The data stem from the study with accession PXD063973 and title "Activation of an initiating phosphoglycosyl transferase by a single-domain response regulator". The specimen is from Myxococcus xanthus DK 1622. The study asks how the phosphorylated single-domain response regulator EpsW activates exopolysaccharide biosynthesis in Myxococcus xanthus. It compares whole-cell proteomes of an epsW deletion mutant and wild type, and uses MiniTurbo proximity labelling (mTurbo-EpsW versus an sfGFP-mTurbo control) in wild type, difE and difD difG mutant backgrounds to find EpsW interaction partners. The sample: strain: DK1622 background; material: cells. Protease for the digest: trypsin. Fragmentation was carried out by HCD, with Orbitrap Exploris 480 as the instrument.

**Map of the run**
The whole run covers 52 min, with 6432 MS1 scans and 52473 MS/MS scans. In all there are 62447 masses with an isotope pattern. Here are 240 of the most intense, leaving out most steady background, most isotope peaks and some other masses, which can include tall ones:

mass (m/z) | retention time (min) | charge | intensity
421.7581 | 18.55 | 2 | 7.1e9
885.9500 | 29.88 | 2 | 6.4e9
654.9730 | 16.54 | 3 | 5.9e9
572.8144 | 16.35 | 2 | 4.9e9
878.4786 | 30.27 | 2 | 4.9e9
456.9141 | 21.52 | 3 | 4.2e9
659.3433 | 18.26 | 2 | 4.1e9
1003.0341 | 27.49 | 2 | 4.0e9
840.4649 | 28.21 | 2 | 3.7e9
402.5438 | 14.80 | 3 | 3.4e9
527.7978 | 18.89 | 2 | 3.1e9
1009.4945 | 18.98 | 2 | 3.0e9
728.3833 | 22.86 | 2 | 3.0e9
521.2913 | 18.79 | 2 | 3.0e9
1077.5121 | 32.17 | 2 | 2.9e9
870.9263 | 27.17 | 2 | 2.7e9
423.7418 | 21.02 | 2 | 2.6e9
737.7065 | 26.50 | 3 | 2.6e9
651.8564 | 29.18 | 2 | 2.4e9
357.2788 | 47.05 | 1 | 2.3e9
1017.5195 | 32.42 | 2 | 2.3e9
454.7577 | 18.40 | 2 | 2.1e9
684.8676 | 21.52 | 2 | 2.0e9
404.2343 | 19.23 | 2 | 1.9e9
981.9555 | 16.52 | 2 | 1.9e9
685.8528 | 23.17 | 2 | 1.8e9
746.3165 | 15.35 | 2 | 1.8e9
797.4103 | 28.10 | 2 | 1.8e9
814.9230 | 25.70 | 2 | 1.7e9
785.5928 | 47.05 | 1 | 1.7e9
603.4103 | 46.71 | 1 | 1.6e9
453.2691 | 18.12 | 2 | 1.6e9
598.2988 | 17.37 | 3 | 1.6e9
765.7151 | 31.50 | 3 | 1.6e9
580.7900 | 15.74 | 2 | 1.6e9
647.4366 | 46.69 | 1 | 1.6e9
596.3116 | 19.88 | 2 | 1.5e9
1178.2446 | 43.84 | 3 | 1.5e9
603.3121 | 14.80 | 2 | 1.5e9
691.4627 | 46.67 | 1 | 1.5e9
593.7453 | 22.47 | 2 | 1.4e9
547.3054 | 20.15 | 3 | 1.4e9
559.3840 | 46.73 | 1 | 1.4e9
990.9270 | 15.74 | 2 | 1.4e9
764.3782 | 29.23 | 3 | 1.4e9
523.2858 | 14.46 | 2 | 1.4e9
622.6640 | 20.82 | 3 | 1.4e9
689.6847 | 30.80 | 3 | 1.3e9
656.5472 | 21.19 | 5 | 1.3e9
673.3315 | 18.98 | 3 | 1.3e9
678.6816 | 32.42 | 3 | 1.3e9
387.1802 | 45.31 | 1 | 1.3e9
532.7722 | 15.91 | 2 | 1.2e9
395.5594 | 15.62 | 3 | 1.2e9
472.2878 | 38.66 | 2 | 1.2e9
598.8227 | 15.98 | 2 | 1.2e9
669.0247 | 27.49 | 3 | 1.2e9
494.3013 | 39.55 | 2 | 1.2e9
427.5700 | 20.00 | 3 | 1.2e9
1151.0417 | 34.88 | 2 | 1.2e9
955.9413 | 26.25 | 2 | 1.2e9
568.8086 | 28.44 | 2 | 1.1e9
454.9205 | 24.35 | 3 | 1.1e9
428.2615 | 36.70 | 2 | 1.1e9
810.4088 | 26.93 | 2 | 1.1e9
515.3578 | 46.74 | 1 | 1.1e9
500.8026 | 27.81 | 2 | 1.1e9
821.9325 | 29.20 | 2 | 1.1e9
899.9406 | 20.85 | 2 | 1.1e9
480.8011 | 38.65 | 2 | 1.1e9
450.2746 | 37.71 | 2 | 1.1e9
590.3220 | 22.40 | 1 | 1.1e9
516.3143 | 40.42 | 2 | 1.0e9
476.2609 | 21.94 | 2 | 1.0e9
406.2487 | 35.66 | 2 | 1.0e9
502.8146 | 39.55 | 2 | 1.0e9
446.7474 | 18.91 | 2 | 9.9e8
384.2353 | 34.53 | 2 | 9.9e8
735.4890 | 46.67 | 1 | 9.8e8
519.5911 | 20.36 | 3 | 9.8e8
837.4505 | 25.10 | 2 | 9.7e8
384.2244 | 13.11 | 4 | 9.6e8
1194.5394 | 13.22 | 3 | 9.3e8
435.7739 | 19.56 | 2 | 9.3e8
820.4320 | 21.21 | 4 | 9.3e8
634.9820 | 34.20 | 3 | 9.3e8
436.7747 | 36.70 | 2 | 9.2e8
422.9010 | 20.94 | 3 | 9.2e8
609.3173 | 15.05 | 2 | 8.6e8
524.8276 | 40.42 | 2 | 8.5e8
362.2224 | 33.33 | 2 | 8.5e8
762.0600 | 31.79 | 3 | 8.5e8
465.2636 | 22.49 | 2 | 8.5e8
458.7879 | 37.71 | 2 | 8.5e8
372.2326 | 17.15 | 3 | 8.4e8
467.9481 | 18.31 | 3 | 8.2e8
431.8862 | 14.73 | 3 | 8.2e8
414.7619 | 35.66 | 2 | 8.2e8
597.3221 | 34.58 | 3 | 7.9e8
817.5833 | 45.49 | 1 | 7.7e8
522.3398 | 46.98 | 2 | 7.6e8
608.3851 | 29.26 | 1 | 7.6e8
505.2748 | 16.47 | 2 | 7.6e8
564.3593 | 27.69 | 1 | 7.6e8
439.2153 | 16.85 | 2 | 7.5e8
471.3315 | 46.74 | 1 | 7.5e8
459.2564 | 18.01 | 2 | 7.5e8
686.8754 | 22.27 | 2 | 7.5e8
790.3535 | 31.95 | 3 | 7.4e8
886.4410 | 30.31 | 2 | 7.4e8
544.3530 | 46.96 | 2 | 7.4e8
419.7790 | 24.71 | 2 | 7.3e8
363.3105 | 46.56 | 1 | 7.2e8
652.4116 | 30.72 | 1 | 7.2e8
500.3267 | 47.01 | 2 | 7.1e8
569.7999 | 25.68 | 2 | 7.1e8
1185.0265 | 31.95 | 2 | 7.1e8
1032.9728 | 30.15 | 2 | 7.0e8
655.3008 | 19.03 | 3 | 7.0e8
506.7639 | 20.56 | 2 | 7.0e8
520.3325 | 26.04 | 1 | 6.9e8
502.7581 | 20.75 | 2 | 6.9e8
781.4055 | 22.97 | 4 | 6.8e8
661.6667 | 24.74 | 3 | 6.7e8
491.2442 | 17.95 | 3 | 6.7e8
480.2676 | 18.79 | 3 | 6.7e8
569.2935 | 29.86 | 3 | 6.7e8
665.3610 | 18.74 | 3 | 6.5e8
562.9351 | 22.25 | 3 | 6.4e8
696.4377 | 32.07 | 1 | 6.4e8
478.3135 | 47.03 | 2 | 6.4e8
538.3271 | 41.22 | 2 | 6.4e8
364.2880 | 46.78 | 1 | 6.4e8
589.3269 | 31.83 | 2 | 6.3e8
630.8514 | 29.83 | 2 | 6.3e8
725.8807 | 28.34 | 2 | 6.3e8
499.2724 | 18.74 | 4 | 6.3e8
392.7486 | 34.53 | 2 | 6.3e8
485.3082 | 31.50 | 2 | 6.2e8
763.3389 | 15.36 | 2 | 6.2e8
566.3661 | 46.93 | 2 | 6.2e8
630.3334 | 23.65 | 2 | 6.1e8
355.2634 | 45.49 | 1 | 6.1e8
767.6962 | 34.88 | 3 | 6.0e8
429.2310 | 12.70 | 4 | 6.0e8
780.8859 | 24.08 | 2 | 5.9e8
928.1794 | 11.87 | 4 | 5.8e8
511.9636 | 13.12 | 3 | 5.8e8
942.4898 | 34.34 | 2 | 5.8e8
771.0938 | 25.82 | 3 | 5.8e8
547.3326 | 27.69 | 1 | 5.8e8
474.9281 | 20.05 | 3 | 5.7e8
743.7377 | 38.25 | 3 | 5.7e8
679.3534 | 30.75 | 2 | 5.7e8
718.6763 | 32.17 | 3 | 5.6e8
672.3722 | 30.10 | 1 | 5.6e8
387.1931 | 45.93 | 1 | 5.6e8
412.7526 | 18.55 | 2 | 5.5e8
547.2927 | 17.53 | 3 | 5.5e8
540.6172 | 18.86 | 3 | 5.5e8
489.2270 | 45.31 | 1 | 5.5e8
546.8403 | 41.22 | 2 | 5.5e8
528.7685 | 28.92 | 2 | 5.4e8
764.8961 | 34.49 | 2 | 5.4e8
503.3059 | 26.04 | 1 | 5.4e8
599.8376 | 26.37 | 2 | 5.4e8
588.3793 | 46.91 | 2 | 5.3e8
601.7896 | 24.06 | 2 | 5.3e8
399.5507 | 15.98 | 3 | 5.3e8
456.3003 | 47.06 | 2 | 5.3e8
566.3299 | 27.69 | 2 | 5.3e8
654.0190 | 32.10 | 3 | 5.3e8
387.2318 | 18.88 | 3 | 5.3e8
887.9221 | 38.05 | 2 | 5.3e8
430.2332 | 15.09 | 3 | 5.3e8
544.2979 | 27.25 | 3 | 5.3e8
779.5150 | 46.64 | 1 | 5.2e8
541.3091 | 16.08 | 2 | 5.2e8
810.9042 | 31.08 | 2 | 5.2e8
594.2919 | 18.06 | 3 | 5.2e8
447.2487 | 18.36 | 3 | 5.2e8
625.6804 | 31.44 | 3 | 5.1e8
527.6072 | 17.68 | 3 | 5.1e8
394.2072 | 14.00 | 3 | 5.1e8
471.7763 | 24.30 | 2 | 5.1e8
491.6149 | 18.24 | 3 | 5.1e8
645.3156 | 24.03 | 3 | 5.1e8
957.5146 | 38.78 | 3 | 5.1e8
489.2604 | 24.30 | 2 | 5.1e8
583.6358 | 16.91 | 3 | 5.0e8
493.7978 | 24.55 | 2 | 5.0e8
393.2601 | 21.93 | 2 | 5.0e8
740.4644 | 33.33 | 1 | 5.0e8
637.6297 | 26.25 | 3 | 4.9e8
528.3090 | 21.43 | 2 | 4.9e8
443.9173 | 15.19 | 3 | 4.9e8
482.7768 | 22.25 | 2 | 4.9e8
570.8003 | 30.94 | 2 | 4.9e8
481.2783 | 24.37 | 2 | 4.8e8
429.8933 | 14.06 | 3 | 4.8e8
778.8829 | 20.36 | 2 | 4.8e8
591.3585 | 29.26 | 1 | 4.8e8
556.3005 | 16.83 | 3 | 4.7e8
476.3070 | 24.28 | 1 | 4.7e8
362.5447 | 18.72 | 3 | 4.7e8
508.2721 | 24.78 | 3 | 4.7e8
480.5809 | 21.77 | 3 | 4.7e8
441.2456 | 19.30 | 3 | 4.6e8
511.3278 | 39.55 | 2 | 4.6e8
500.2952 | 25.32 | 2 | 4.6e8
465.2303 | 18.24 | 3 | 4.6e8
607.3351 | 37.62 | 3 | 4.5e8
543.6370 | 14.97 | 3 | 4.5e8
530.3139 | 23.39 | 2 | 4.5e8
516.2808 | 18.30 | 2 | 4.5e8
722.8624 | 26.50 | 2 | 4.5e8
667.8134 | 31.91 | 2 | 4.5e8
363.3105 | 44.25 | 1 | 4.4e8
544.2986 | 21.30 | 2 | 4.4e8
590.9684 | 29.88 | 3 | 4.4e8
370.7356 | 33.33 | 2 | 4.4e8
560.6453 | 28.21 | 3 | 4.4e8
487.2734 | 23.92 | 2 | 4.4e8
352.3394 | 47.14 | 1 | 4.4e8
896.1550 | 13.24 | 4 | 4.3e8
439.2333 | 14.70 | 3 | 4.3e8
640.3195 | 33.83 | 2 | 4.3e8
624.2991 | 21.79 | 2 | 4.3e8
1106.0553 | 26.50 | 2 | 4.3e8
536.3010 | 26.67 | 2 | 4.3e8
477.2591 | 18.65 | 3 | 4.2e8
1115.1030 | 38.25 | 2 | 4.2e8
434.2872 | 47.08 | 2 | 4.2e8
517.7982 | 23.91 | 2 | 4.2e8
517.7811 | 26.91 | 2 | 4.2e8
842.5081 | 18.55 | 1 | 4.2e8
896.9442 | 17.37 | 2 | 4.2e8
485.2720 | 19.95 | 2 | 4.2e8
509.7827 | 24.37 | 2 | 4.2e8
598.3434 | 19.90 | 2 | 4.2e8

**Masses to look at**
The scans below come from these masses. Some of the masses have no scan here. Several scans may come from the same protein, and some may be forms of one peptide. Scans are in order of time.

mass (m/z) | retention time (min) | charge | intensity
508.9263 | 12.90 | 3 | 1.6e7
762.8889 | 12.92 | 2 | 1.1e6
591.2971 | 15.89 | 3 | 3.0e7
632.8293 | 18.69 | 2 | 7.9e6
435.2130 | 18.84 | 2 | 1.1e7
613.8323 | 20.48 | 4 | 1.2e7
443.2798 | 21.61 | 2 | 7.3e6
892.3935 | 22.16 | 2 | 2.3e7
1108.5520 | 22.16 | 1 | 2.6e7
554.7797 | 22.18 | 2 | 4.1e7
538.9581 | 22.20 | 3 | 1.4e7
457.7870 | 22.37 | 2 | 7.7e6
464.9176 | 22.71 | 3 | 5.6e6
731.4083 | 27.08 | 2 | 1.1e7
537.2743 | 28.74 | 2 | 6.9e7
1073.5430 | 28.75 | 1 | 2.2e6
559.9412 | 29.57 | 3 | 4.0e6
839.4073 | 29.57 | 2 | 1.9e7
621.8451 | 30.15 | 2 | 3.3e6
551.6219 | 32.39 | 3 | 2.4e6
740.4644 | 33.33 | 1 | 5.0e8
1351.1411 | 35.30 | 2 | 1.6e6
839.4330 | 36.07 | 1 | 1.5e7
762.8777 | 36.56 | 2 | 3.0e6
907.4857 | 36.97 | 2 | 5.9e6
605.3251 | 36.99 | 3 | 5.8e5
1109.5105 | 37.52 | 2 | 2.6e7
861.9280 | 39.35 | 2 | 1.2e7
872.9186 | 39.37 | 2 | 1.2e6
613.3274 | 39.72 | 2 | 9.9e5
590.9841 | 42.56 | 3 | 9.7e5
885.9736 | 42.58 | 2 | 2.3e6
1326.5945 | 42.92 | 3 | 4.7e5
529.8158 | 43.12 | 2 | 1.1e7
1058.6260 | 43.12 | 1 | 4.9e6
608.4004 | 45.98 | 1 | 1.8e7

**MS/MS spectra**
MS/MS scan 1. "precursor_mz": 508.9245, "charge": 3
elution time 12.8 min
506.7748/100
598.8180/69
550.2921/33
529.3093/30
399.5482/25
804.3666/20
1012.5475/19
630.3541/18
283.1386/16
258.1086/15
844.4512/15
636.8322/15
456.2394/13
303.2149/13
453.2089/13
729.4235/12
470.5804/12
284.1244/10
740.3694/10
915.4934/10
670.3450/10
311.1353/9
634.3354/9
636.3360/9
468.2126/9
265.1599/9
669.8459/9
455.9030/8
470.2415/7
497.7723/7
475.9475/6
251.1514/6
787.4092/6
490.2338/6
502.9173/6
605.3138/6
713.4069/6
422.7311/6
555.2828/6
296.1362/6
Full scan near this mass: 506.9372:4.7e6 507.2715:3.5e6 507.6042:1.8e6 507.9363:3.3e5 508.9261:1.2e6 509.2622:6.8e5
Putative peptide: EGAAPSPADVTPEKR
Certainty: very strong
Close rivals: n/a
Source protein: Encapsulin nanocompartment cargo protein EncC (encC, Q1D3Y8)
Fragment annotation: 258.1086 (b3+); 265.1599 (y4++); 284.1244 (PAD internal); 303.2149 (y2+); 311.1353 (b4-H2O+); 422.7311 (y7++); 468.2126 (PSPAD internal); 497.7723 (y9-H2O++); 502.9173 (prec-H2O+++); 506.7748 (y9++); 529.3093 (y4+); 550.2921 (y10++); 598.8180 (y11++); 630.3541 (y5+); 634.3354 (y12++); 669.8459 (y13++); 670.3450 (y13++ 13C); 729.4235 (y6+); 844.4512 (y7+); 915.4934 (y8+); 1012.5475 (y9+)

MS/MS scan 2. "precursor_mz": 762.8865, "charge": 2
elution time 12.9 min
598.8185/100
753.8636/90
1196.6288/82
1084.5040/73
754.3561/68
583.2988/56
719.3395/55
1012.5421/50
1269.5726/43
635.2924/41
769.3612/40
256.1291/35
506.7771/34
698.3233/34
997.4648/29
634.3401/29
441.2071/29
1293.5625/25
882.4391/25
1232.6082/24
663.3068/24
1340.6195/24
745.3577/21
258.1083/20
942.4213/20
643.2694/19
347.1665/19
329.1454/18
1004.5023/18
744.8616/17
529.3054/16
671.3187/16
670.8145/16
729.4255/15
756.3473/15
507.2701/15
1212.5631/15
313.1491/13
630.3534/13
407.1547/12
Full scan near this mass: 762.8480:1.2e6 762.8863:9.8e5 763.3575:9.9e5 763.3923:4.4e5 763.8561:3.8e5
Same neutral mass as scan 1, in a different charge state and at about the same time. Shared peaks include scan 1's b3+, y4+, y5+, y6+, y9+, y9++, y11++ and y12++.
Putative peptide: EGAAPSPADVTPEKR
Certainty: strong
Close rivals: n/a
Source protein: Encapsulin nanocompartment cargo protein EncC (encC, Q1D3Y8)
Fragment annotation: 258.1083 (b3+); 329.1454 (b4+); 506.7771 (y9++); 529.3054 (y4+); 598.8185 (y11++); 630.3534 (y5+); 634.3401 (y12++); 663.3068 (b8-H2O+); 729.4255 (y6+); 1012.5421 (y9+); 1196.6288 (y11+)
Likely interfering peptide: SPAGQSDIADHVDGR [z=2] - 256.1291 (b3+); 313.1491 (b4+); 347.1665 (y3+); 441.2071 (b5+); 583.2988 (y5+); 643.2694 (b7+); 698.3233 (y6+); 756.3473 (b8+); 769.3612 (y7+); 882.4391 (y8+); 942.4213 (b10+); 997.4648 (y9+); 1084.5040 (y10+); 1212.5631 (y11+); 1293.5625 (b13+); 1340.6195 (y13+)

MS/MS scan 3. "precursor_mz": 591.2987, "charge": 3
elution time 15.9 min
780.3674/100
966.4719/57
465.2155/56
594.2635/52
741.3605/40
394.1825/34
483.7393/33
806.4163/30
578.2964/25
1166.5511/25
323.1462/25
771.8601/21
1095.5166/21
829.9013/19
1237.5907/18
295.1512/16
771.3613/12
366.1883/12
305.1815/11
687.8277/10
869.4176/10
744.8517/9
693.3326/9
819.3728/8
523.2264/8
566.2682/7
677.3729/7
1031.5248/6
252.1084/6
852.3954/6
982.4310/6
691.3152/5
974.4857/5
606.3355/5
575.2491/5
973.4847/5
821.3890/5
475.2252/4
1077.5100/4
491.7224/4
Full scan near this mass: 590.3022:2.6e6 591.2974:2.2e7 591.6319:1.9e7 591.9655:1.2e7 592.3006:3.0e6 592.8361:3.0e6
Putative peptide: LVAGGHAAEPQYIC[Carbamidomethyl]ASK
Certainty: very strong
Close rivals: n/a
Source protein: Uncharacterized protein (MXAN_7136, Q1CWH4)
Fragment annotation: 252.1084 (GGH internal); 305.1815 (y3+); 323.1462 (AGGH internal); 465.2155 (y4+); 475.2252 (y8-NH3++); 483.7393 (y8++); 578.2964 (y5+); 606.3355 (b7+); 677.3729 (b8+); 687.8277 (y12++); 741.3605 (y6+); 744.8517 (y14++); 771.3613 (y15-H2O++); 771.8601 (y15-NH3++); 780.3674 (y15++); 806.4163 (b9+); 821.3890 (y16-NH3++); 829.9013 (y16++); 852.3954 (y7-NH3+); 869.4176 (y7+); 966.4719 (y8+); 1031.5248 (b11+); 1077.5100 (y9-H2O+); 1095.5166 (y9+); 1166.5511 (y10+); 1237.5907 (y11+)

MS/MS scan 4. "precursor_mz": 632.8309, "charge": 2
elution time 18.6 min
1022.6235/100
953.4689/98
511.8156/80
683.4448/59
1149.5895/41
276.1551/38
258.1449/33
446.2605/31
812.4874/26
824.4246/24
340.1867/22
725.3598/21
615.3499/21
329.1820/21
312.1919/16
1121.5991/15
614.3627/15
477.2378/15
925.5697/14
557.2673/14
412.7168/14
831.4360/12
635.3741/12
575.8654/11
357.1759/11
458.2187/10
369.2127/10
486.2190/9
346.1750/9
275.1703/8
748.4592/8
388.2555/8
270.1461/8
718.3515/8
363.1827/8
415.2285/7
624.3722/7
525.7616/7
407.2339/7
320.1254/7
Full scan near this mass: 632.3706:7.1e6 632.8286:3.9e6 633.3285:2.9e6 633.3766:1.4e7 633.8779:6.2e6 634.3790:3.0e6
Putative peptide: REAAEPAVEPVP
Certainty: very strong
Close rivals: n/a
Source protein: DUF3817 domain-containing protein (MXAN_7409, Q1CVQ8)
Fragment annotation: 312.1919 (y3+); 363.1827 (b7++); 412.7168 (b8++); 477.2378 (b9++); 525.7616 (b10++); 557.2673 (b5+); 725.3598 (b7+); 824.4246 (b8+); 953.4689 (b9+); 1121.5991 (a11+); 1149.5895 (b11+)
Likely interfering peptide: DKPLEPVVIQK [z=2] - 275.1703 (y2+); 388.2555 (y3+); 683.4448 (y6+); 812.4874 (y7+); 925.5697 (y8+); 1022.6235 (y9+)

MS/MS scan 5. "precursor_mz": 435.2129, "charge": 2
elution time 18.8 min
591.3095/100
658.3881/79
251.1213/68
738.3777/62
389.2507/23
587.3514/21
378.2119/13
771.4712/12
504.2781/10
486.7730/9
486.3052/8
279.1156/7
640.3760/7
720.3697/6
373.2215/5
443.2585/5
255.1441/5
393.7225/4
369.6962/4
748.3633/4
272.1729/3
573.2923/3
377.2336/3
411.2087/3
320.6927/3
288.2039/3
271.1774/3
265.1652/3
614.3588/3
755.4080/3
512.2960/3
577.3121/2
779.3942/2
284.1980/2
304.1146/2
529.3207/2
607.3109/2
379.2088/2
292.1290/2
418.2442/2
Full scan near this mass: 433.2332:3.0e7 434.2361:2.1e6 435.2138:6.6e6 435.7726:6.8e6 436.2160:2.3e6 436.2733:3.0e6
Putative peptide: MFSDTLR
Certainty: very strong
Close rivals: n/a
Source protein: Uncharacterized protein (MXAN_7136, Q1CWH4)
Fragment annotation: 251.1213 (a2+); 271.1774 (y2-NH3+); 279.1156 (b2+); 288.2039 (y2+); 304.1146 (SDT internal); 369.6962 (y6++); 389.2507 (y3+); 504.2781 (y4+); 591.3095 (y5+); 720.3697 (y6-H2O+); 738.3777 (y6+)
Likely interfering peptide: VLATLTPR [z=2] - 272.1729 (y2+); 284.1980 (b3+); 373.2215 (y3+); 486.3052 (y4+); 587.3514 (y5+); 658.3881 (y6+); 771.4712 (y7+)

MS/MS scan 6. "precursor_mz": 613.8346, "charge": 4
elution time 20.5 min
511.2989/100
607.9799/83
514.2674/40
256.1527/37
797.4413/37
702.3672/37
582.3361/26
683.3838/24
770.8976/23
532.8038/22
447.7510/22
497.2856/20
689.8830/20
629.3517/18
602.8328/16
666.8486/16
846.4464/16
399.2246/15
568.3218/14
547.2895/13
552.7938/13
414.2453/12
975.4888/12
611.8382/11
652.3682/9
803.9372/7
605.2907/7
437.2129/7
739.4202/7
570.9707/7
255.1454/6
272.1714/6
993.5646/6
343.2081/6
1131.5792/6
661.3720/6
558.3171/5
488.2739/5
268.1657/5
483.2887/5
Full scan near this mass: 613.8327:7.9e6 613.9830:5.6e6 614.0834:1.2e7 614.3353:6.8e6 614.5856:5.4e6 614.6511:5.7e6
Putative peptide: unassigned

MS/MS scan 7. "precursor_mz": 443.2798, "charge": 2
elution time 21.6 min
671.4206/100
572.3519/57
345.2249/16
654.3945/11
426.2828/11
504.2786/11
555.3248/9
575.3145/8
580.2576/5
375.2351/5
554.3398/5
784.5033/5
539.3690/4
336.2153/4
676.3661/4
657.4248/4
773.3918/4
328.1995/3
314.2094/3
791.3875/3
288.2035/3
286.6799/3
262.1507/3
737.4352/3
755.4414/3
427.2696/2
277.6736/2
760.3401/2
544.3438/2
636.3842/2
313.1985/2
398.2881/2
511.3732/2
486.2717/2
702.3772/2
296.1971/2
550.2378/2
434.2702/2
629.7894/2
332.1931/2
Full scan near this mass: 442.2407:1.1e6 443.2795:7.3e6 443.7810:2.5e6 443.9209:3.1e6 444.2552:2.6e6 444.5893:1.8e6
Putative peptide: TLVQVGLR
Certainty: very strong
Close rivals: n/a
Source protein: Agmatinase (MXAN_4431, Q1D421)
Fragment annotation: 286.6799 (y5++); 288.2035 (y2+); 296.1971 (b3-H2O+); 314.2094 (b3+); 328.1995 (y3-NH3+); 336.2153 (y6++); 345.2249 (y3+); 427.2696 (y4-NH3+); 434.2702 (prec-H2O++); 555.3248 (y5-NH3+); 572.3519 (y5+); 654.3945 (y6-NH3+); 671.4206 (y6+); 784.5033 (y7+)
Likely interfering peptide: RGVLLDTAELSR [z=3] - 262.1507 (y2+); 313.1985 (b3+); 375.2351 (y3+); 426.2828 (b4+); 504.2786 (y4+); 539.3690 (b5+); 575.3145 (y5+); 676.3661 (y6+); 755.4414 (b7+); 791.3875 (y7+)

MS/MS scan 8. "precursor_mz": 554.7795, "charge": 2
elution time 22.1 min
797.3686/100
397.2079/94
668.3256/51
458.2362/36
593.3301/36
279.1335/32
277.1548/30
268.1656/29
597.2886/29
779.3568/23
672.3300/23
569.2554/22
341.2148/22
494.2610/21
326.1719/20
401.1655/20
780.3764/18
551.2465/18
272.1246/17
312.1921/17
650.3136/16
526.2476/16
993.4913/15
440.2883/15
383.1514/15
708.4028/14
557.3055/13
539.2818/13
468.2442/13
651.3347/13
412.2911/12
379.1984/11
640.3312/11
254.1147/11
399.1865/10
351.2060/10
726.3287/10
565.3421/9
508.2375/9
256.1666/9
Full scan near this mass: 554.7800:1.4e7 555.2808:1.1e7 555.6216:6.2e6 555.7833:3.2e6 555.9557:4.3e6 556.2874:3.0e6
Compared with scan 4, this peptide measures about 156.10 Da lighter. Shared peaks include that scan's y3+. Shifted by that mass: scan 4's b5+ to 401.1655 (b4+ here), b7+ to 569.2554 (b6+ here), b8+ to 668.3256 (b7+ here), b9+ to 797.3686 (b8+ here), b11+ to 993.4913 (b10+ here).
Putative peptide: EAAEPAVEPVP
Certainty: very strong
Close rivals: n/a
Source protein: DUF3817 domain-containing protein (MXAN_7409, Q1CVQ8)
Fragment annotation: 254.1147 (b3-H2O+); 268.1656 (PAV internal); 272.1246 (b3+); 312.1921 (y3+); 326.1719 (VEP internal); 397.2079 (EPAV internal); 401.1655 (b4+); 494.2610 (PAVEP internal); 551.2465 (b6-H2O+); 569.2554 (b6+); 593.3301 (y6-H2O+); 640.3312 (a7+); 650.3136 (b7-H2O+); 668.3256 (b7+); 779.3568 (b8-H2O+); 797.3686 (b8+); 993.4913 (b10+)

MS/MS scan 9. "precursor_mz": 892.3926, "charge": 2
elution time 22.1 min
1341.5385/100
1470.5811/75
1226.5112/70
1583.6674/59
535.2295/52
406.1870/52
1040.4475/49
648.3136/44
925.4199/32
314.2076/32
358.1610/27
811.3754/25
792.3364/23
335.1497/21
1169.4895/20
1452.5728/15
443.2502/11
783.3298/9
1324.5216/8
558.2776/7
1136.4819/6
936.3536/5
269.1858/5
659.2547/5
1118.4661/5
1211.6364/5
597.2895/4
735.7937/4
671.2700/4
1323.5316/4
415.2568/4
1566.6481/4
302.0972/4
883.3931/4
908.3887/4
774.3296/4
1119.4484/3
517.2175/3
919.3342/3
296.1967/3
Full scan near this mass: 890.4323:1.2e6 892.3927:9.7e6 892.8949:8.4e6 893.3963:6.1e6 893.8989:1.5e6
Putative peptide: TVLEDGEDNYLEAC[Carbamidomethyl]R
Certainty: very strong
Close rivals: n/a
Source protein: Uncharacterized protein (MXAN_7136, Q1CWH4)
Fragment annotation: 296.1967 (b3-H2O+); 302.0972 (EDG internal); 314.2076 (b3+); 335.1497 (y2+); 358.1610 (LED internal); 406.1870 (y3+); 415.2568 (a4+); 443.2502 (b4+); 517.2175 (y4-H2O+); 535.2295 (y4+); 558.2776 (b5+); 597.2895 (b6-H2O+); 648.3136 (y5+); 671.2700 (y11++); 735.7937 (y12++); 783.3298 (y13-H2O++); 792.3364 (y13++); 811.3754 (y6+); 883.3931 (prec-H2O++); 908.3887 (y7-NH3+); 925.4199 (y7+); 1040.4475 (y8+); 1118.4661 (b10-H2O+); 1119.4484 (b10-NH3+); 1136.4819 (b10+); 1169.4895 (y9+); 1226.5112 (y10+); 1323.5316 (y11-H2O+); 1324.5216 (y11-NH3+); 1341.5385 (y11+); 1452.5728 (y12-H2O+); 1470.5811 (y12+); 1566.6481 (y13-NH3+); 1583.6674 (y13+)

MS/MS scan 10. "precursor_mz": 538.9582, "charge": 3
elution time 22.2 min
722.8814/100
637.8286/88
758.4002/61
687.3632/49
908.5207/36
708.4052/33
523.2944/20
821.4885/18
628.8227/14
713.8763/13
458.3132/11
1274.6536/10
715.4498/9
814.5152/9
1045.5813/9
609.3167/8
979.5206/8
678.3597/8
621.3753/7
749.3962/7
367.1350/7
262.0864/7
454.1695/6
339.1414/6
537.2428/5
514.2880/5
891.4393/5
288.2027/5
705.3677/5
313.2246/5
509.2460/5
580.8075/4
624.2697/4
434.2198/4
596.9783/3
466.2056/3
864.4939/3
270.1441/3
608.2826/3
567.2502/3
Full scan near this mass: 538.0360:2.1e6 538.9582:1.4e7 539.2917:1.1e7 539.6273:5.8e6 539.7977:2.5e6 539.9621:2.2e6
Putative peptide: VAAVGGDHSISYGIIR
Certainty: very strong
Close rivals: n/a
Source protein: Agmatinase (MXAN_4431, Q1D421)
Fragment annotation: 288.2027 (y2+); 367.1350 (GGDH internal); 458.3132 (y4+); 514.2880 (y9-H2O++); 523.2944 (y9++); 580.8075 (y10++); 609.3167 (y11++); 621.3753 (y5+); 628.8227 (y12-H2O++); 637.8286 (y12++); 678.3597 (y13-H2O++); 687.3632 (y13++); 708.4052 (y6+); 713.8763 (y14-H2O++); 722.8814 (y14++); 749.3962 (y15-H2O++); 758.4002 (y15++); 821.4885 (y7+); 908.5207 (y8+); 1045.5813 (y9+); 1274.6536 (y12+)

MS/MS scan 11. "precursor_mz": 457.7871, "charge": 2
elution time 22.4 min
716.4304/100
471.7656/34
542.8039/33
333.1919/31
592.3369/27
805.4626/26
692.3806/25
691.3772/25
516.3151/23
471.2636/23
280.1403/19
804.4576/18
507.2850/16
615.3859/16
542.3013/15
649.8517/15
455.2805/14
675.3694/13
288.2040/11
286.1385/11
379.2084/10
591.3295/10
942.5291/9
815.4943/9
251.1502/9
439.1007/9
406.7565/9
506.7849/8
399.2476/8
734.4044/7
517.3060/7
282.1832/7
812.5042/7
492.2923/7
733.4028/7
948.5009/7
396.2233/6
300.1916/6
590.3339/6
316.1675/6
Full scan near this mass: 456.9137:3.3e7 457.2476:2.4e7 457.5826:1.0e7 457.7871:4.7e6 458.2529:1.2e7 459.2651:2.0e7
Putative peptide: VVTVVELR
Certainty: very strong
Close rivals: n/a
Source protein: Fibril biogenesis regulator DifC (difC, Q1CXR2)
Fragment annotation: 282.1832 (b3-H2O+); 288.2040 (y2+); 300.1916 (b3+); 399.2476 (y7-H2O++); 516.3151 (y4+); 615.3859 (y5+); 716.4304 (y6+); 815.4943 (y7+)
Likely interfering peptide: ADVAAHITGTVWK [z=3] - 286.1385 (b3+); 333.1919 (y2+); 590.3339 (y5+); 691.3772 (y6+); 804.4576 (y7+)

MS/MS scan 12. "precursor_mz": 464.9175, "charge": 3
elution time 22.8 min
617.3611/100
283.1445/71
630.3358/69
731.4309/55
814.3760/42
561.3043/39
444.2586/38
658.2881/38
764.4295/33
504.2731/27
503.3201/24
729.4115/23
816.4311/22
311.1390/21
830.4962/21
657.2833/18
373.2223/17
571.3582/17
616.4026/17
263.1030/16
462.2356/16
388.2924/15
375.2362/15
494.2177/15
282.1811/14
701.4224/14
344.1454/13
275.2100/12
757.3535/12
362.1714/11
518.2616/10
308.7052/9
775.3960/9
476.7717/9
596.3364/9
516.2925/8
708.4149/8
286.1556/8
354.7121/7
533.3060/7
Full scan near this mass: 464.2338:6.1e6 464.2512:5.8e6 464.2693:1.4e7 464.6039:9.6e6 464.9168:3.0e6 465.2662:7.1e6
Putative peptide: PQTNPFHSLVPR
Certainty: strong
Close rivals: n/a
Source protein: Encapsulin nanocompartment cargo protein EncC (encC, Q1D3Y8)
Fragment annotation: 354.7121 (y6++); 476.7717 (y8++); 571.3582 (y5+); 708.4149 (y6+)
Likely interfering peptide: AKFDVVDLDLKK [z=3] - 275.2100 (y2+); 388.2924 (y3+); 462.2356 (b4+); 503.3201 (y4+); 561.3043 (b5+); 616.4026 (y5+); 731.4309 (y6+); 775.3960 (b7+); 830.4962 (y7+)

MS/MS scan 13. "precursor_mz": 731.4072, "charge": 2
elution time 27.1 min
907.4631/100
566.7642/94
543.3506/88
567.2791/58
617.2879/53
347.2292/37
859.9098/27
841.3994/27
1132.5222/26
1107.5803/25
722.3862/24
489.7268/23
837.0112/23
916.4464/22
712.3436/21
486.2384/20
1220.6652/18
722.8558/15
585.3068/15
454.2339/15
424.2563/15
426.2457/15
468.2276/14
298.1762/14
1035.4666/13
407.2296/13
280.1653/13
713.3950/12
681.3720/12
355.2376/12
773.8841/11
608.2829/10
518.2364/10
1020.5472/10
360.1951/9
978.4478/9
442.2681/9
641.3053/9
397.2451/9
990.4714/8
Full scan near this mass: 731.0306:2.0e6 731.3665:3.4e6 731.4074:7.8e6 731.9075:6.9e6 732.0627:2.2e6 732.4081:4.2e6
Putative peptide: QLLSLPEGPTPPGR
Certainty: strong
Close rivals: n/a
Source protein: Fibril biogenesis regulator DifC (difC, Q1CXR2)
Fragment annotation: 280.1653 (SLP-H2O internal); 298.1762 (SLP internal); 355.2376 (b3+); 424.2563 (b4-H2O+); 426.2457 (y4+); 442.2681 (b4+); 454.2339 (y9++); 681.3720 (y7+); 907.4631 (y9+); 1020.5472 (y10+); 1107.5803 (y11+); 1220.6652 (y12+)

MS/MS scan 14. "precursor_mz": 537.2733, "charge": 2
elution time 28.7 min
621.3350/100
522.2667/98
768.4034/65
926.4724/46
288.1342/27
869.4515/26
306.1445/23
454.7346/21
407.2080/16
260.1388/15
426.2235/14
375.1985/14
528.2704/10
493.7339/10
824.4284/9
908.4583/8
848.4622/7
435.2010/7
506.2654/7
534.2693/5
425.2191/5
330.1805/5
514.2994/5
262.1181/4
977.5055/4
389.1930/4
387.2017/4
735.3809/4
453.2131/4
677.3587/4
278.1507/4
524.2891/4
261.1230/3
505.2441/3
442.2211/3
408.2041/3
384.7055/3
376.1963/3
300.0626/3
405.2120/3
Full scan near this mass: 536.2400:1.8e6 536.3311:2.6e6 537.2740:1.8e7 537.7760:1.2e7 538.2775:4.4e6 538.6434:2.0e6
Putative peptide: FGTFVFEAR
Certainty: very strong
Close rivals: n/a
Source protein: DUF3817 domain-containing protein (MXAN_7409, Q1CVQ8)
Fragment annotation: 278.1507 (a3+); 288.1342 (b3-H2O+); 306.1445 (b3+); 375.1985 (y3+); 376.1963 (y6-NH3++); 384.7055 (y6++); 405.2120 (GTFV internal); 425.2191 (a4+); 426.2235 (y7-H2O++); 435.2010 (b4-H2O+); 453.2131 (b4+); 454.7346 (y8-H2O++); 505.2441 (y4-NH3+); 522.2667 (y4+); 528.2704 (prec-H2O++); 534.2693 (b5-H2O+); 621.3350 (y5+); 768.4034 (y6+); 869.4515 (y7+); 908.4583 (y8-H2O+); 926.4724 (y8+)

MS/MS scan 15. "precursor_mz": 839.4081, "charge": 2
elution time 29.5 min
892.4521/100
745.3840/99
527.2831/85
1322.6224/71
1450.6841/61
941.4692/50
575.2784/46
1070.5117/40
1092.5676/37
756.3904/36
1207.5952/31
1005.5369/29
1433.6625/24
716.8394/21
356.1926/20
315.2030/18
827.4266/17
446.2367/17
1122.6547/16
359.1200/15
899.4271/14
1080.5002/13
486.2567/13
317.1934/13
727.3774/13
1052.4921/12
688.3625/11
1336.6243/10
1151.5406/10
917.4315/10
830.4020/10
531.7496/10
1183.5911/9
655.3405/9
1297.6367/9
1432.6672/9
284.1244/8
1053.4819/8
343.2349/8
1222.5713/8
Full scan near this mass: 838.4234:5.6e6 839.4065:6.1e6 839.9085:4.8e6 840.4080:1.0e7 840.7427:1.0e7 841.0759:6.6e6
Putative peptide: NIQDDSLFGIEEAAR
Certainty: very strong
Close rivals: n/a
Source protein: Uncharacterized protein (MXAN_7136, Q1CWH4)
Fragment annotation: 317.1934 (y3+); 356.1926 (b3+); 359.1200 (QDD internal); 446.2367 (y4+); 575.2784 (y5+); 688.3625 (y6+); 716.8394 (y13-H2O++); 727.3774 (y7-H2O+); 745.3840 (y7+); 830.4020 (prec-H2O++); 892.4521 (y8+); 1005.5369 (y9+); 1092.5676 (y10+); 1207.5952 (y11+); 1322.6224 (y12+); 1432.6672 (b13+); 1433.6625 (y13-NH3+); 1450.6841 (y13+)

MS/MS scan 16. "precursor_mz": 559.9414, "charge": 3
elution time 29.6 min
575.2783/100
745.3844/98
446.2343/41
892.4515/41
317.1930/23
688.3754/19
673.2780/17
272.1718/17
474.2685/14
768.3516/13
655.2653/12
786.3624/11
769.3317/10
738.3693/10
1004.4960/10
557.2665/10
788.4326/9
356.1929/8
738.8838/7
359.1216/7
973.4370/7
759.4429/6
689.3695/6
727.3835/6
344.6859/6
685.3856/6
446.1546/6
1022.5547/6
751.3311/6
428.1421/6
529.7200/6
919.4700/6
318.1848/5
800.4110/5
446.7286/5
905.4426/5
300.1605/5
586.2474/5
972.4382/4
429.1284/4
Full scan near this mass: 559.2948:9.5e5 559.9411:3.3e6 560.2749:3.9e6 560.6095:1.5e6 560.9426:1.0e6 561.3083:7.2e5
The same neutral mass as scan 15, at another charge and at about the same time. Recurring here: that scan's b3+, y3+, y4+, y5+, y7+ and y8+.
Putative peptide: NIQDDSLFGIEEAAR
Certainty: very strong
Close rivals: n/a
Source protein: Uncharacterized protein (MXAN_7136, Q1CWH4)
Fragment annotation: 317.1930 (y3+); 344.6859 (y6++); 356.1929 (b3+); 359.1216 (QDD internal); 446.1546 (QDDS internal); 446.2343 (y4+); 446.7286 (y8++); 557.2665 (y5-H2O+); 575.2783 (y5+); 586.2474 (b5+); 655.2653 (b6-H2O+); 673.2780 (b6+); 745.3844 (y7+); 768.3516 (b7-H2O+); 769.3317 (b7-NH3+); 786.3624 (b7+); 892.4515 (y8+); 972.4382 (b9-H2O+)

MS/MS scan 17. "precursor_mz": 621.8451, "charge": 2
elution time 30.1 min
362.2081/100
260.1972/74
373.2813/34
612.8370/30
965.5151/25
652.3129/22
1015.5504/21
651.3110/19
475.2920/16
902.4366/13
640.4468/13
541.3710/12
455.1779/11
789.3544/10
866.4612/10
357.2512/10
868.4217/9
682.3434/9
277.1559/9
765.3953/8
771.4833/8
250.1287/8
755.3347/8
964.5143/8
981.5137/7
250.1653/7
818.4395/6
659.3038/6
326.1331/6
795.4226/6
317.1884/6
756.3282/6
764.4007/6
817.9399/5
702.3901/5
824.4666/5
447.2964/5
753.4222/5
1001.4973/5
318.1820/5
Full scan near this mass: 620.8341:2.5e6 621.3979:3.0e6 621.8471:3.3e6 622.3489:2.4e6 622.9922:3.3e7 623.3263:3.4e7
Putative peptide: QVDEMVALLPK
Certainty: strong
Close rivals: n/a
Source protein: Agmatinase (MXAN_4431, Q1D421)
Fragment annotation: 326.1331 (b3-NH3+); 357.2512 (y3+); 455.1779 (b4-NH3+); 541.3710 (y5+); 612.8370 (prec-H2O++); 640.4468 (y6+); 755.3347 (b7-H2O+); 756.3282 (b7-NH3+); 771.4833 (y7+); 868.4217 (b8-H2O+); 981.5137 (b9-H2O+); 1015.5504 (y9+)

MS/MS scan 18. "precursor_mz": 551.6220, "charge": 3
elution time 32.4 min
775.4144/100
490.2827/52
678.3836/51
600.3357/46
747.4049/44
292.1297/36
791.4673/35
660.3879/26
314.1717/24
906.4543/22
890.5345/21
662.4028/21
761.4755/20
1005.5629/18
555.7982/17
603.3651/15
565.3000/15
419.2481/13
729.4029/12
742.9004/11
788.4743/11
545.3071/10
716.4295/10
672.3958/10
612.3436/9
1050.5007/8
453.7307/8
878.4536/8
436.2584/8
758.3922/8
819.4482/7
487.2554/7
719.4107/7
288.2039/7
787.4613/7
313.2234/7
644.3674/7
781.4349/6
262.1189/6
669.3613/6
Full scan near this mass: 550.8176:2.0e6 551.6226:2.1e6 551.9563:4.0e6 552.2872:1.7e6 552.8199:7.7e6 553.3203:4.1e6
Putative peptide: KTEGALFMN[Deamidated]GLAMLR
Certainty: very strong
Close rivals: n/a
Source protein: Uncharacterized protein (MXAN_7136, Q1CWH4)
Fragment annotation: 288.2039 (y2+); 419.2481 (y3+); 453.7307 (y8++); 487.2554 (b5+); 490.2827 (y4+); 600.3357 (b6+); 603.3651 (y5+); 660.3879 (y6+); 719.4107 (a7+); 729.4029 (b7-H2O+); 747.4049 (b7+); 758.3922 (y7-NH3+); 775.4144 (y7+); 878.4536 (b8+); 906.4543 (y8+); 1050.5007 (b10+)

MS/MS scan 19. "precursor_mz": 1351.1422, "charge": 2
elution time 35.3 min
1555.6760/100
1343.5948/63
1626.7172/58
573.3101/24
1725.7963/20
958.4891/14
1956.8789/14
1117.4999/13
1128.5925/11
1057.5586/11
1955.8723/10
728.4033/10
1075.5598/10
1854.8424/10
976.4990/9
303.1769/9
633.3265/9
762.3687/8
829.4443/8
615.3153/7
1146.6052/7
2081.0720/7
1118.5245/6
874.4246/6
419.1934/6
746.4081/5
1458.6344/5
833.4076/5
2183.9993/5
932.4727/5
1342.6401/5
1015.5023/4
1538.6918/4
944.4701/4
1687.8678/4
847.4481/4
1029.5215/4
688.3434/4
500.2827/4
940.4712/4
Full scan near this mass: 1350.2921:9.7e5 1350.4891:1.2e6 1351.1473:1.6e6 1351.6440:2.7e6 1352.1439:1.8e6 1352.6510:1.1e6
Putative peptide: TIVGFDLTEVAPDPEGGEWDGNVGAR
Certainty: very strong
Close rivals: n/a
Source protein: Agmatinase (MXAN_4431, Q1D421)
Fragment annotation: 303.1769 (y3+); 419.1934 (VGFD internal); 500.2827 (b5-H2O+); 573.3101 (y6+); 615.3153 (b6-H2O+); 633.3265 (b6+); 688.3434 (y7+); 728.4033 (b7-H2O+); 746.4081 (b7+); 829.4443 (b8-H2O+); 847.4481 (b8+); 874.4246 (y8+); 958.4891 (b9-H2O+); 976.4990 (b9+); 1057.5586 (b10-H2O+); 1075.5598 (b10+); 1117.4999 (y11+); 1128.5925 (b11-H2O+); 1146.6052 (b11+); 1342.6401 (prec-NH3++); 1343.5948 (y13+); 1458.6344 (y14+); 1555.6760 (y15+); 1626.7172 (y16+); 1725.7963 (y17+); 1854.8424 (y18+); 1955.8723 (y19+); 1956.8789 (y19+ 13C); 2183.9993 (y21+)

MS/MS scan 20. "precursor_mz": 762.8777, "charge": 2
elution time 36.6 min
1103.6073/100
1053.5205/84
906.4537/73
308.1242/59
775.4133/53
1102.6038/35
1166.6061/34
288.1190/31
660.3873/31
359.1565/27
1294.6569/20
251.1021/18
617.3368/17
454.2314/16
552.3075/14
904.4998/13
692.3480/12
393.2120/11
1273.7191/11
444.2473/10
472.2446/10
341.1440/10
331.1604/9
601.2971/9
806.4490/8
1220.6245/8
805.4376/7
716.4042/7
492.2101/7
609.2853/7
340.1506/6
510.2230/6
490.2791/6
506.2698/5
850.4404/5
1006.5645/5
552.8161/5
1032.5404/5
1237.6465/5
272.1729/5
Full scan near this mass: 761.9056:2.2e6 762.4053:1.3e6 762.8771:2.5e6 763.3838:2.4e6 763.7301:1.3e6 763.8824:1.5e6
Relative to scan 18, this peptide measures about 128.10 Da lighter. The peaks in common include scan 18's y4+, y6+, y7+ and y8+. Shifted by that mass: that scan's b5+ to 359.1565 (b4+ here), b6+ to 472.2446 (b5+ here).
Putative peptide: TEGALFMN[Deamidated]GLAMLR
Certainty: very strong
Close rivals: n/a
Source protein: Uncharacterized protein (MXAN_7136, Q1CWH4)
Fragment annotation: 288.1190 (b3+); 331.1604 (a4+); 341.1440 (b4-H2O+); 359.1565 (b4+); 444.2473 (a5+); 454.2314 (b5-H2O+); 472.2446 (b5+); 490.2791 (y4+); 601.2971 (b6-H2O+); 660.3873 (y6+); 775.4133 (y7+); 906.4537 (y8+); 1053.5205 (y9+); 1166.6061 (y10+); 1220.6245 (y11-NH3+); 1237.6465 (y11+); 1294.6569 (y12+)

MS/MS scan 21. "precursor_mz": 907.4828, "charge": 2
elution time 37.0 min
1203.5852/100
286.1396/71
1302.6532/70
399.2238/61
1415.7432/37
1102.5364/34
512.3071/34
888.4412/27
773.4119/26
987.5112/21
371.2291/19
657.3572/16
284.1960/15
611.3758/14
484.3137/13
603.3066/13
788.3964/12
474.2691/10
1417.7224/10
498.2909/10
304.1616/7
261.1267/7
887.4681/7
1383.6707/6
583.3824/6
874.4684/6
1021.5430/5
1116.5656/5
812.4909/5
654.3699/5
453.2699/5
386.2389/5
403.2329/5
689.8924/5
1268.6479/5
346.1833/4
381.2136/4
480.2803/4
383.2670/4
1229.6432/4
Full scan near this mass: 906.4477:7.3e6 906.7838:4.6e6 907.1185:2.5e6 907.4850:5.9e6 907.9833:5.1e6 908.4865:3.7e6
Putative peptide: DLGLLVTDVDGIEAVER
Certainty: very strong
Close rivals: n/a
Source protein: Fibril biogenesis regulator DifC (difC, Q1CXR2)
Fragment annotation: 284.1960 (LGL internal); 286.1396 (b3+); 304.1616 (y2+); 371.2291 (a4+); 381.2136 (b4-H2O+); 383.2670 (GLLV internal); 399.2238 (b4+); 403.2329 (y3+); 474.2691 (y4+); 484.3137 (a5+); 512.3071 (b5+); 583.3824 (a6+); 603.3066 (y5+); 611.3758 (b6+); 773.4119 (y7+); 888.4412 (y8+); 987.5112 (y9+); 1102.5364 (y10+); 1203.5852 (y11+); 1302.6532 (y12+); 1415.7432 (y13+)

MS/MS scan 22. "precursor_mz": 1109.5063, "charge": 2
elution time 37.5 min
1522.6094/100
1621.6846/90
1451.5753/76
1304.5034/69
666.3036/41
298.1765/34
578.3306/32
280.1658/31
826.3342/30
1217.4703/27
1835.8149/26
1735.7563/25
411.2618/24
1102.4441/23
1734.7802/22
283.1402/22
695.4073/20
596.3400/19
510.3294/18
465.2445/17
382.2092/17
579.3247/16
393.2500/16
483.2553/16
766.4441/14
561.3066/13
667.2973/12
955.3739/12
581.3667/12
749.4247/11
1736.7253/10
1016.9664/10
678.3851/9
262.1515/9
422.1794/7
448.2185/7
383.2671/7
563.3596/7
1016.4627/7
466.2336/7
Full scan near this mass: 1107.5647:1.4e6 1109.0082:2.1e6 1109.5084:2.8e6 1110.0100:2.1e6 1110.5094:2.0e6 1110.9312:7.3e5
Putative peptide: no reliable match
Part of the spectrum fits: NAPVTIVAFSDFEC[Carbamidomethyl]PFC[Carbamidomethyl]SR [z=2] - 262.1515 (y2+); 283.1402 (b3+); 382.2092 (b4+); 422.1794 (y3+); 483.2553 (b5+); 596.3400 (b6+); 666.3036 (y5+); 695.4073 (b7+); 766.4441 (b8+); 826.3342 (y6+); 955.3739 (y7+); 1102.4441 (y8+); 1217.4703 (y9+); 1304.5034 (y10+); 1451.5753 (y11+); 1522.6094 (y12+); 1621.6846 (y13+); 1835.8149 (y15+)

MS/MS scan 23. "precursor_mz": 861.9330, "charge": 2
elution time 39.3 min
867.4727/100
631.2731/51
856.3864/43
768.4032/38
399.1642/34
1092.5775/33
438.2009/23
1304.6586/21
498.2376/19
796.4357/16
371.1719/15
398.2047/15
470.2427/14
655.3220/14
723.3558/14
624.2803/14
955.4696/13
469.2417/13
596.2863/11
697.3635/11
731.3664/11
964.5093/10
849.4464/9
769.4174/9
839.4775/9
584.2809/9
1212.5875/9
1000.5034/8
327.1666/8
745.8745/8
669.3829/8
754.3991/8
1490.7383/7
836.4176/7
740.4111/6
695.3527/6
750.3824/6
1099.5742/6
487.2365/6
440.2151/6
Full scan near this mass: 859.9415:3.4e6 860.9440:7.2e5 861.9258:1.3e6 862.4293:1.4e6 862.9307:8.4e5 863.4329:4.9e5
Putative peptide: APTGAAWLVPQPDWVD
Certainty: strong
Close rivals: n/a
Source protein: Uncharacterized protein (MXAN_7136, Q1CWH4)
Fragment annotation: 327.1666 (b4+); 398.2047 (b5+); 399.1642 (PDW internal); 438.2009 (PQPD internal); 469.2417 (b6+); 498.2376 (PDWV internal); 584.2809 (PTGAAW internal); 624.2803 (PQPDW internal); 631.2731 (y5+); 655.3220 (b7+); 740.4111 (a8+); 750.3824 (b8-H2O+); 768.4032 (b8+); 839.4775 (a9+); 856.3864 (y7+); 867.4727 (b9+); 1092.5775 (b11+); 1304.6586 (b13+); 1490.7383 (b14+)

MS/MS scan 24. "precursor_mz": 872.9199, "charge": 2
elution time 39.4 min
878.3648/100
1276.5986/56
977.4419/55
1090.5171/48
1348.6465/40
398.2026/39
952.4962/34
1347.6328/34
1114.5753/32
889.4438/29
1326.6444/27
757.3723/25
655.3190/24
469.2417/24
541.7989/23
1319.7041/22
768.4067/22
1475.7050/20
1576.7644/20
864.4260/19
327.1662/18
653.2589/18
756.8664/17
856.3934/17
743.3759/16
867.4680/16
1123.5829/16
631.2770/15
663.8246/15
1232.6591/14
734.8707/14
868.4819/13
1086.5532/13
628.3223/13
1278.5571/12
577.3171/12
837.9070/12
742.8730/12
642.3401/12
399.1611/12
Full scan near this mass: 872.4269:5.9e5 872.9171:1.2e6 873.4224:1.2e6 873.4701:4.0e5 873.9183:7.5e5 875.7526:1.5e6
Against scan 23, the neutral mass is about 21.97 Da heavier. The peaks in common include scan 23's b4+, b5+, b6+, b7+, b8+ and b9+. Shifted by that mass: that scan's b13+ to 1326.6444, y5+ to 653.2589, y7+ to 878.3648.
Putative peptide: APTGAAWLVPQPDWVD plus a sodium ion in place of a proton (+21.982 Da), site not determined
Certainty: strong
Close rivals: n/a
Source protein: Uncharacterized protein (MXAN_7136, Q1CWH4)
Fragment annotation: 327.1662 (b4+); 398.2026 (b5+); 469.2417 (b6+); 653.2589 (y5+); 655.3190 (b7+); 768.4067 (b8+); 867.4680 (b9+); 878.3648 (y7+); 977.4419 (y8+); 1090.5171 (y9+); 1276.5986 (y10+); 1326.6444 (b13+); 1347.6328 (y11+); 1348.6465 (y11+ 13C); 1475.7050 (y13+)

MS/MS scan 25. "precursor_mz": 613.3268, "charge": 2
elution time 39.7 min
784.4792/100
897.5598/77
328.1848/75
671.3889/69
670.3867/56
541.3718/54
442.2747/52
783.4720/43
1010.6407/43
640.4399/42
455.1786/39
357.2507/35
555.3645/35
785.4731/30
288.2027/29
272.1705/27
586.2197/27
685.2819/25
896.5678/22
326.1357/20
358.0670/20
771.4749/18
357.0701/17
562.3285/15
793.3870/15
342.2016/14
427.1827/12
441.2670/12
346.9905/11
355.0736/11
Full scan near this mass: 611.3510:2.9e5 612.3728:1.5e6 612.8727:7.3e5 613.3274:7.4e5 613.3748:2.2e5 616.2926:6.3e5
Compared with scan 17, the neutral mass is about 17.04 Da lighter. Recurring here: that scan's y3+, y5+, y6+ and y7+.
Putative peptide: [Gln->pyro-Glu]-QVDEMVALLPK
Certainty: very strong
Close rivals: n/a
Source protein: Agmatinase (MXAN_4431, Q1D421)
Fragment annotation: 326.1357 (b3+); 357.2507 (y3+); 427.1827 (a4+); 455.1786 (b4+); 541.3718 (y5+); 586.2197 (b5+); 640.4399 (y6+); 685.2819 (b6+); 771.4749 (y7+)

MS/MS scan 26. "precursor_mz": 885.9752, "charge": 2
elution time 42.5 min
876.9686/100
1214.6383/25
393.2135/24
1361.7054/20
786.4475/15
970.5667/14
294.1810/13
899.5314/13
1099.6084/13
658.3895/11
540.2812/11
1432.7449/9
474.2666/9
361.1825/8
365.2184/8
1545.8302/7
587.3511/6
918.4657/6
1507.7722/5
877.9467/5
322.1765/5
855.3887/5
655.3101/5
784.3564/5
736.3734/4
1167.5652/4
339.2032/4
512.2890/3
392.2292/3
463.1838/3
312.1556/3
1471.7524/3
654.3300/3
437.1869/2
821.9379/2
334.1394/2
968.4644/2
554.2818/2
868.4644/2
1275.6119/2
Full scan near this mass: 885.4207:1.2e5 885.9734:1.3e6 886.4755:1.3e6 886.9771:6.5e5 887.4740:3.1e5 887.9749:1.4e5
Putative peptide: QPLAFDEALQAIIDAR
Certainty: very strong
Close rivals: n/a
Source protein: Uncharacterized protein (MXAN_7136, Q1CWH4)
Fragment annotation: 322.1765 (b3-NH3+); 334.1394 (AFD internal); 339.2032 (b3+); 361.1825 (y3+); 392.2292 (b4-H2O+); 393.2135 (b4-NH3+); 463.1838 (AFDE internal); 474.2666 (y4+); 540.2812 (b5-NH3+); 587.3511 (y5+); 654.3300 (b6-H2O+); 655.3101 (b6-NH3+); 658.3895 (y6+); 784.3564 (b7-NH3+); 786.4475 (y7+); 821.9379 (y15++); 855.3887 (b8-NH3+); 876.9686 (prec-H2O++); 899.5314 (y8+); 968.4644 (b9-NH3+); 970.5667 (y9+); 1099.6084 (y10+); 1167.5652 (b11-NH3+); 1214.6383 (y11+); 1361.7054 (y12+); 1432.7449 (y13+); 1507.7722 (b14-H2O+); 1545.8302 (y14+)

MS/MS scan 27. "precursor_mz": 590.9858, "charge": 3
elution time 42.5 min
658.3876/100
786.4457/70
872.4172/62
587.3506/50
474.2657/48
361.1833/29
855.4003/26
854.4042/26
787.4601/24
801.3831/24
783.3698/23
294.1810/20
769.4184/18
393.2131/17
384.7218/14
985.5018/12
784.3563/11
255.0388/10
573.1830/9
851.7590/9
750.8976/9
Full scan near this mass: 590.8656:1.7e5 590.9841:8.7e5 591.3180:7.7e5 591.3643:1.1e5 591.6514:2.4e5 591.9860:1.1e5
Same neutral mass as scan 26, at another charge and at about the same time. Recurring here: scan 26's y3+, y4+, y5+, y6+ and y7+.
Putative peptide: QPLAFDEALQAIIDAR
Certainty: strong
Close rivals: n/a
Source protein: Uncharacterized protein (MXAN_7136, Q1CWH4)
Fragment annotation: 294.1810 (y5++); 361.1833 (y3+); 384.7218 (y7-H2O++); 393.2131 (b4-NH3+); 474.2657 (y4+); 587.3506 (y5+); 658.3876 (y6+); 769.4184 (y7-NH3+); 783.3698 (b7-H2O+); 784.3563 (b7-NH3+); 786.4457 (y7+); 801.3831 (b7+); 854.4042 (b8-H2O+); 855.4003 (b8-NH3+); 872.4172 (b8+); 985.5018 (b9+)

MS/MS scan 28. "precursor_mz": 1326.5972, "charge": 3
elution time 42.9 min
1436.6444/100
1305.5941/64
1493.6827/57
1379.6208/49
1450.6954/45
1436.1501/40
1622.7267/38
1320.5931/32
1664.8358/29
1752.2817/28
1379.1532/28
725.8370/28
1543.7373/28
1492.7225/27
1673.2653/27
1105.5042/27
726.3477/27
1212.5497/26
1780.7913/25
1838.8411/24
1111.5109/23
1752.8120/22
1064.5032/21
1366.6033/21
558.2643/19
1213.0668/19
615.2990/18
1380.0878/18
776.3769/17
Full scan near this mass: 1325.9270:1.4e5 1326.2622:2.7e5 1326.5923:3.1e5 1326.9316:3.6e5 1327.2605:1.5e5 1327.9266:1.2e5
Putative peptide: no reliable match

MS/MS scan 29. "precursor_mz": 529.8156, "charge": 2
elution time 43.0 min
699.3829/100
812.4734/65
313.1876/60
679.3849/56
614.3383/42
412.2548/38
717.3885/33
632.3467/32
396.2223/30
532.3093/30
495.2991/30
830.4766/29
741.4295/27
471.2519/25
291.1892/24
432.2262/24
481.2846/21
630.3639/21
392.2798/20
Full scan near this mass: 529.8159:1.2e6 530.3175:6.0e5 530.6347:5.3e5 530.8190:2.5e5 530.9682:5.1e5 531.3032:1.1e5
Putative peptide: VVGGVFASLLP
Certainty: very strong
Close rivals: n/a
Source protein: DUF3817 domain-containing protein (MXAN_7409, Q1CVQ8)
Fragment annotation: 313.1876 (b4+); 412.2548 (b5+); 630.3639 (b7+); 699.3829 (b8-H2O+); 717.3885 (b8+); 812.4734 (b9-H2O+); 830.4766 (b9+)

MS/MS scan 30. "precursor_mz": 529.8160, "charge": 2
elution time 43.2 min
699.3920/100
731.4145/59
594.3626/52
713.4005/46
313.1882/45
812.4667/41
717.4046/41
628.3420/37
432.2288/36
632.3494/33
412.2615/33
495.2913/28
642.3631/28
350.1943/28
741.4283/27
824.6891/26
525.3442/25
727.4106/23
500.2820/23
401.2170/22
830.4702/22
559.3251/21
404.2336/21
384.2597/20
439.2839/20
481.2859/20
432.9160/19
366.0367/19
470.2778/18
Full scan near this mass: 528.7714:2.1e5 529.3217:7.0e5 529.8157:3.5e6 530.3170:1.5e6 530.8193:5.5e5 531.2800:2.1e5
Same precursor as scan 29 and at about the same time. The peaks in common include that scan's b4+, b5+, b8+ and b9+.
Putative peptide: VVGGVFASLLP
Certainty: very strong
Close rivals: n/a
Source protein: DUF3817 domain-containing protein (MXAN_7409, Q1CVQ8)
Fragment annotation: 313.1882 (b4+); 384.2597 (a5+); 412.2615 (b5+); 559.3251 (b6+); 699.3920 (b8-H2O+); 717.4046 (b8+); 812.4667 (b9-H2O+); 830.4702 (b9+)

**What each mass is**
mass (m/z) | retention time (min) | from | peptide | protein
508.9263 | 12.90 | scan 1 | EGAAPSPADVTPEKR | encC
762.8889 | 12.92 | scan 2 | EGAAPSPADVTPEKR | encC
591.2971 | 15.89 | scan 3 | LVAGGHAAEPQYIC[Carbamidomethyl]ASK | Uncharacterized protein (Q1CWH4)
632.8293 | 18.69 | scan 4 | REAAEPAVEPVP | DUF3817 domain-containing protein (Q1CVQ8)
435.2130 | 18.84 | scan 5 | MFSDTLR | Uncharacterized protein (Q1CWH4)
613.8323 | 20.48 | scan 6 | not assigned | -
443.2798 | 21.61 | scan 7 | TLVQVGLR | Agmatinase (Q1D421)
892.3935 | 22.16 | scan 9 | TVLEDGEDNYLEAC[Carbamidomethyl]R | Uncharacterized protein (Q1CWH4)
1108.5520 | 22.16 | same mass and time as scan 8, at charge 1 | EAAEPAVEPVP | DUF3817 domain-containing protein (Q1CVQ8)
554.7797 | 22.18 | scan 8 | EAAEPAVEPVP | DUF3817 domain-containing protein (Q1CVQ8)
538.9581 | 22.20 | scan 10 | VAAVGGDHSISYGIIR | Agmatinase (Q1D421)
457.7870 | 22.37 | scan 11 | VVTVVELR | difC
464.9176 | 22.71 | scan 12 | PQTNPFHSLVPR | encC
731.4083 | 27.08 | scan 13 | QLLSLPEGPTPPGR | difC
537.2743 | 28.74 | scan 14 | FGTFVFEAR | DUF3817 domain-containing protein (Q1CVQ8)
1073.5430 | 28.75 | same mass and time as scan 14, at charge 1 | FGTFVFEAR | DUF3817 domain-containing protein (Q1CVQ8)
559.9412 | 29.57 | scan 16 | NIQDDSLFGIEEAAR | Uncharacterized protein (Q1CWH4)
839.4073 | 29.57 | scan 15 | NIQDDSLFGIEEAAR | Uncharacterized protein (Q1CWH4)
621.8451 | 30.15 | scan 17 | QVDEMVALLPK | Agmatinase (Q1D421)
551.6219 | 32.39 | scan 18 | KTEGALFMN[Deamidated]GLAMLR | Uncharacterized protein (Q1CWH4)
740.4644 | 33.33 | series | probably an ethoxylated polymer, one of a series with steps of C2H4O | -
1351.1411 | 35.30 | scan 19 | TIVGFDLTEVAPDPEGGEWDGNVGAR | Agmatinase (Q1D421)
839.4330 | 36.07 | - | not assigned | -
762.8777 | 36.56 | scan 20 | TEGALFMN[Deamidated]GLAMLR | Uncharacterized protein (Q1CWH4)
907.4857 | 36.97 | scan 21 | DLGLLVTDVDGIEAVER | difC
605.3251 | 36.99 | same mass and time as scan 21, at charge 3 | DLGLLVTDVDGIEAVER | difC
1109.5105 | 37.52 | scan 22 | not assigned | -
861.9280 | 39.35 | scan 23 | APTGAAWLVPQPDWVD | Uncharacterized protein (Q1CWH4)
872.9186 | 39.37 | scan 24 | APTGAAWLVPQPDWVD with a sodium ion in place of a proton (+21.982 Da); the site is not settled | Uncharacterized protein (Q1CWH4)
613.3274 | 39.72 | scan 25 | [Gln->pyro-Glu]-QVDEMVALLPK | Agmatinase (Q1D421)
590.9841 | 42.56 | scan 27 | QPLAFDEALQAIIDAR | Uncharacterized protein (Q1CWH4)
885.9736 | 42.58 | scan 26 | QPLAFDEALQAIIDAR | Uncharacterized protein (Q1CWH4)
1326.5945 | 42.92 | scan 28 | not assigned | -
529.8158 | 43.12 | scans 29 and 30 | VVGGVFASLLP | DUF3817 domain-containing protein (Q1CVQ8)
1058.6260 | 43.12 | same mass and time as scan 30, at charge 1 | VVGGVFASLLP | DUF3817 domain-containing protein (Q1CVQ8)
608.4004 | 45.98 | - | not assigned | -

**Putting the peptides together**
- Scans 1, 2 and 12: 2 peptides of Encapsulin nanocompartment cargo protein EncC (encC, Q1D3Y8). These scans cover residues 2-13 and 108-122 of its 130 residues.
- Scans 3, 5, 9, 15, 16, 18, 20, 23, 24, 26 and 27: 8 peptides of Uncharacterized protein (MXAN_7136, Q1CWH4). These scans cover residues 1-22, 78-94, 164-178, 184-199, 218-232 and 260-275 of its 275 residues.
- Scans 4, 8, 14, 29 and 30: 4 peptides of DUF3817 domain-containing protein (MXAN_7409, Q1CVQ8). These scans cover residues 72-91 and 94-105 of its 105 residues.
- Scans 7, 10, 17, 19 and 25: 4 peptides of Agmatinase (MXAN_4431, Q1D421). These scans cover residues 143-158, 205-212, 250-260 and 305-330 of its 345 residues.
- Scans 11, 13 and 21: 3 peptides of Fibril biogenesis regulator DifC (difC, Q1CXR2). These scans cover residues 50-71 and 81-97 of its 140 residues.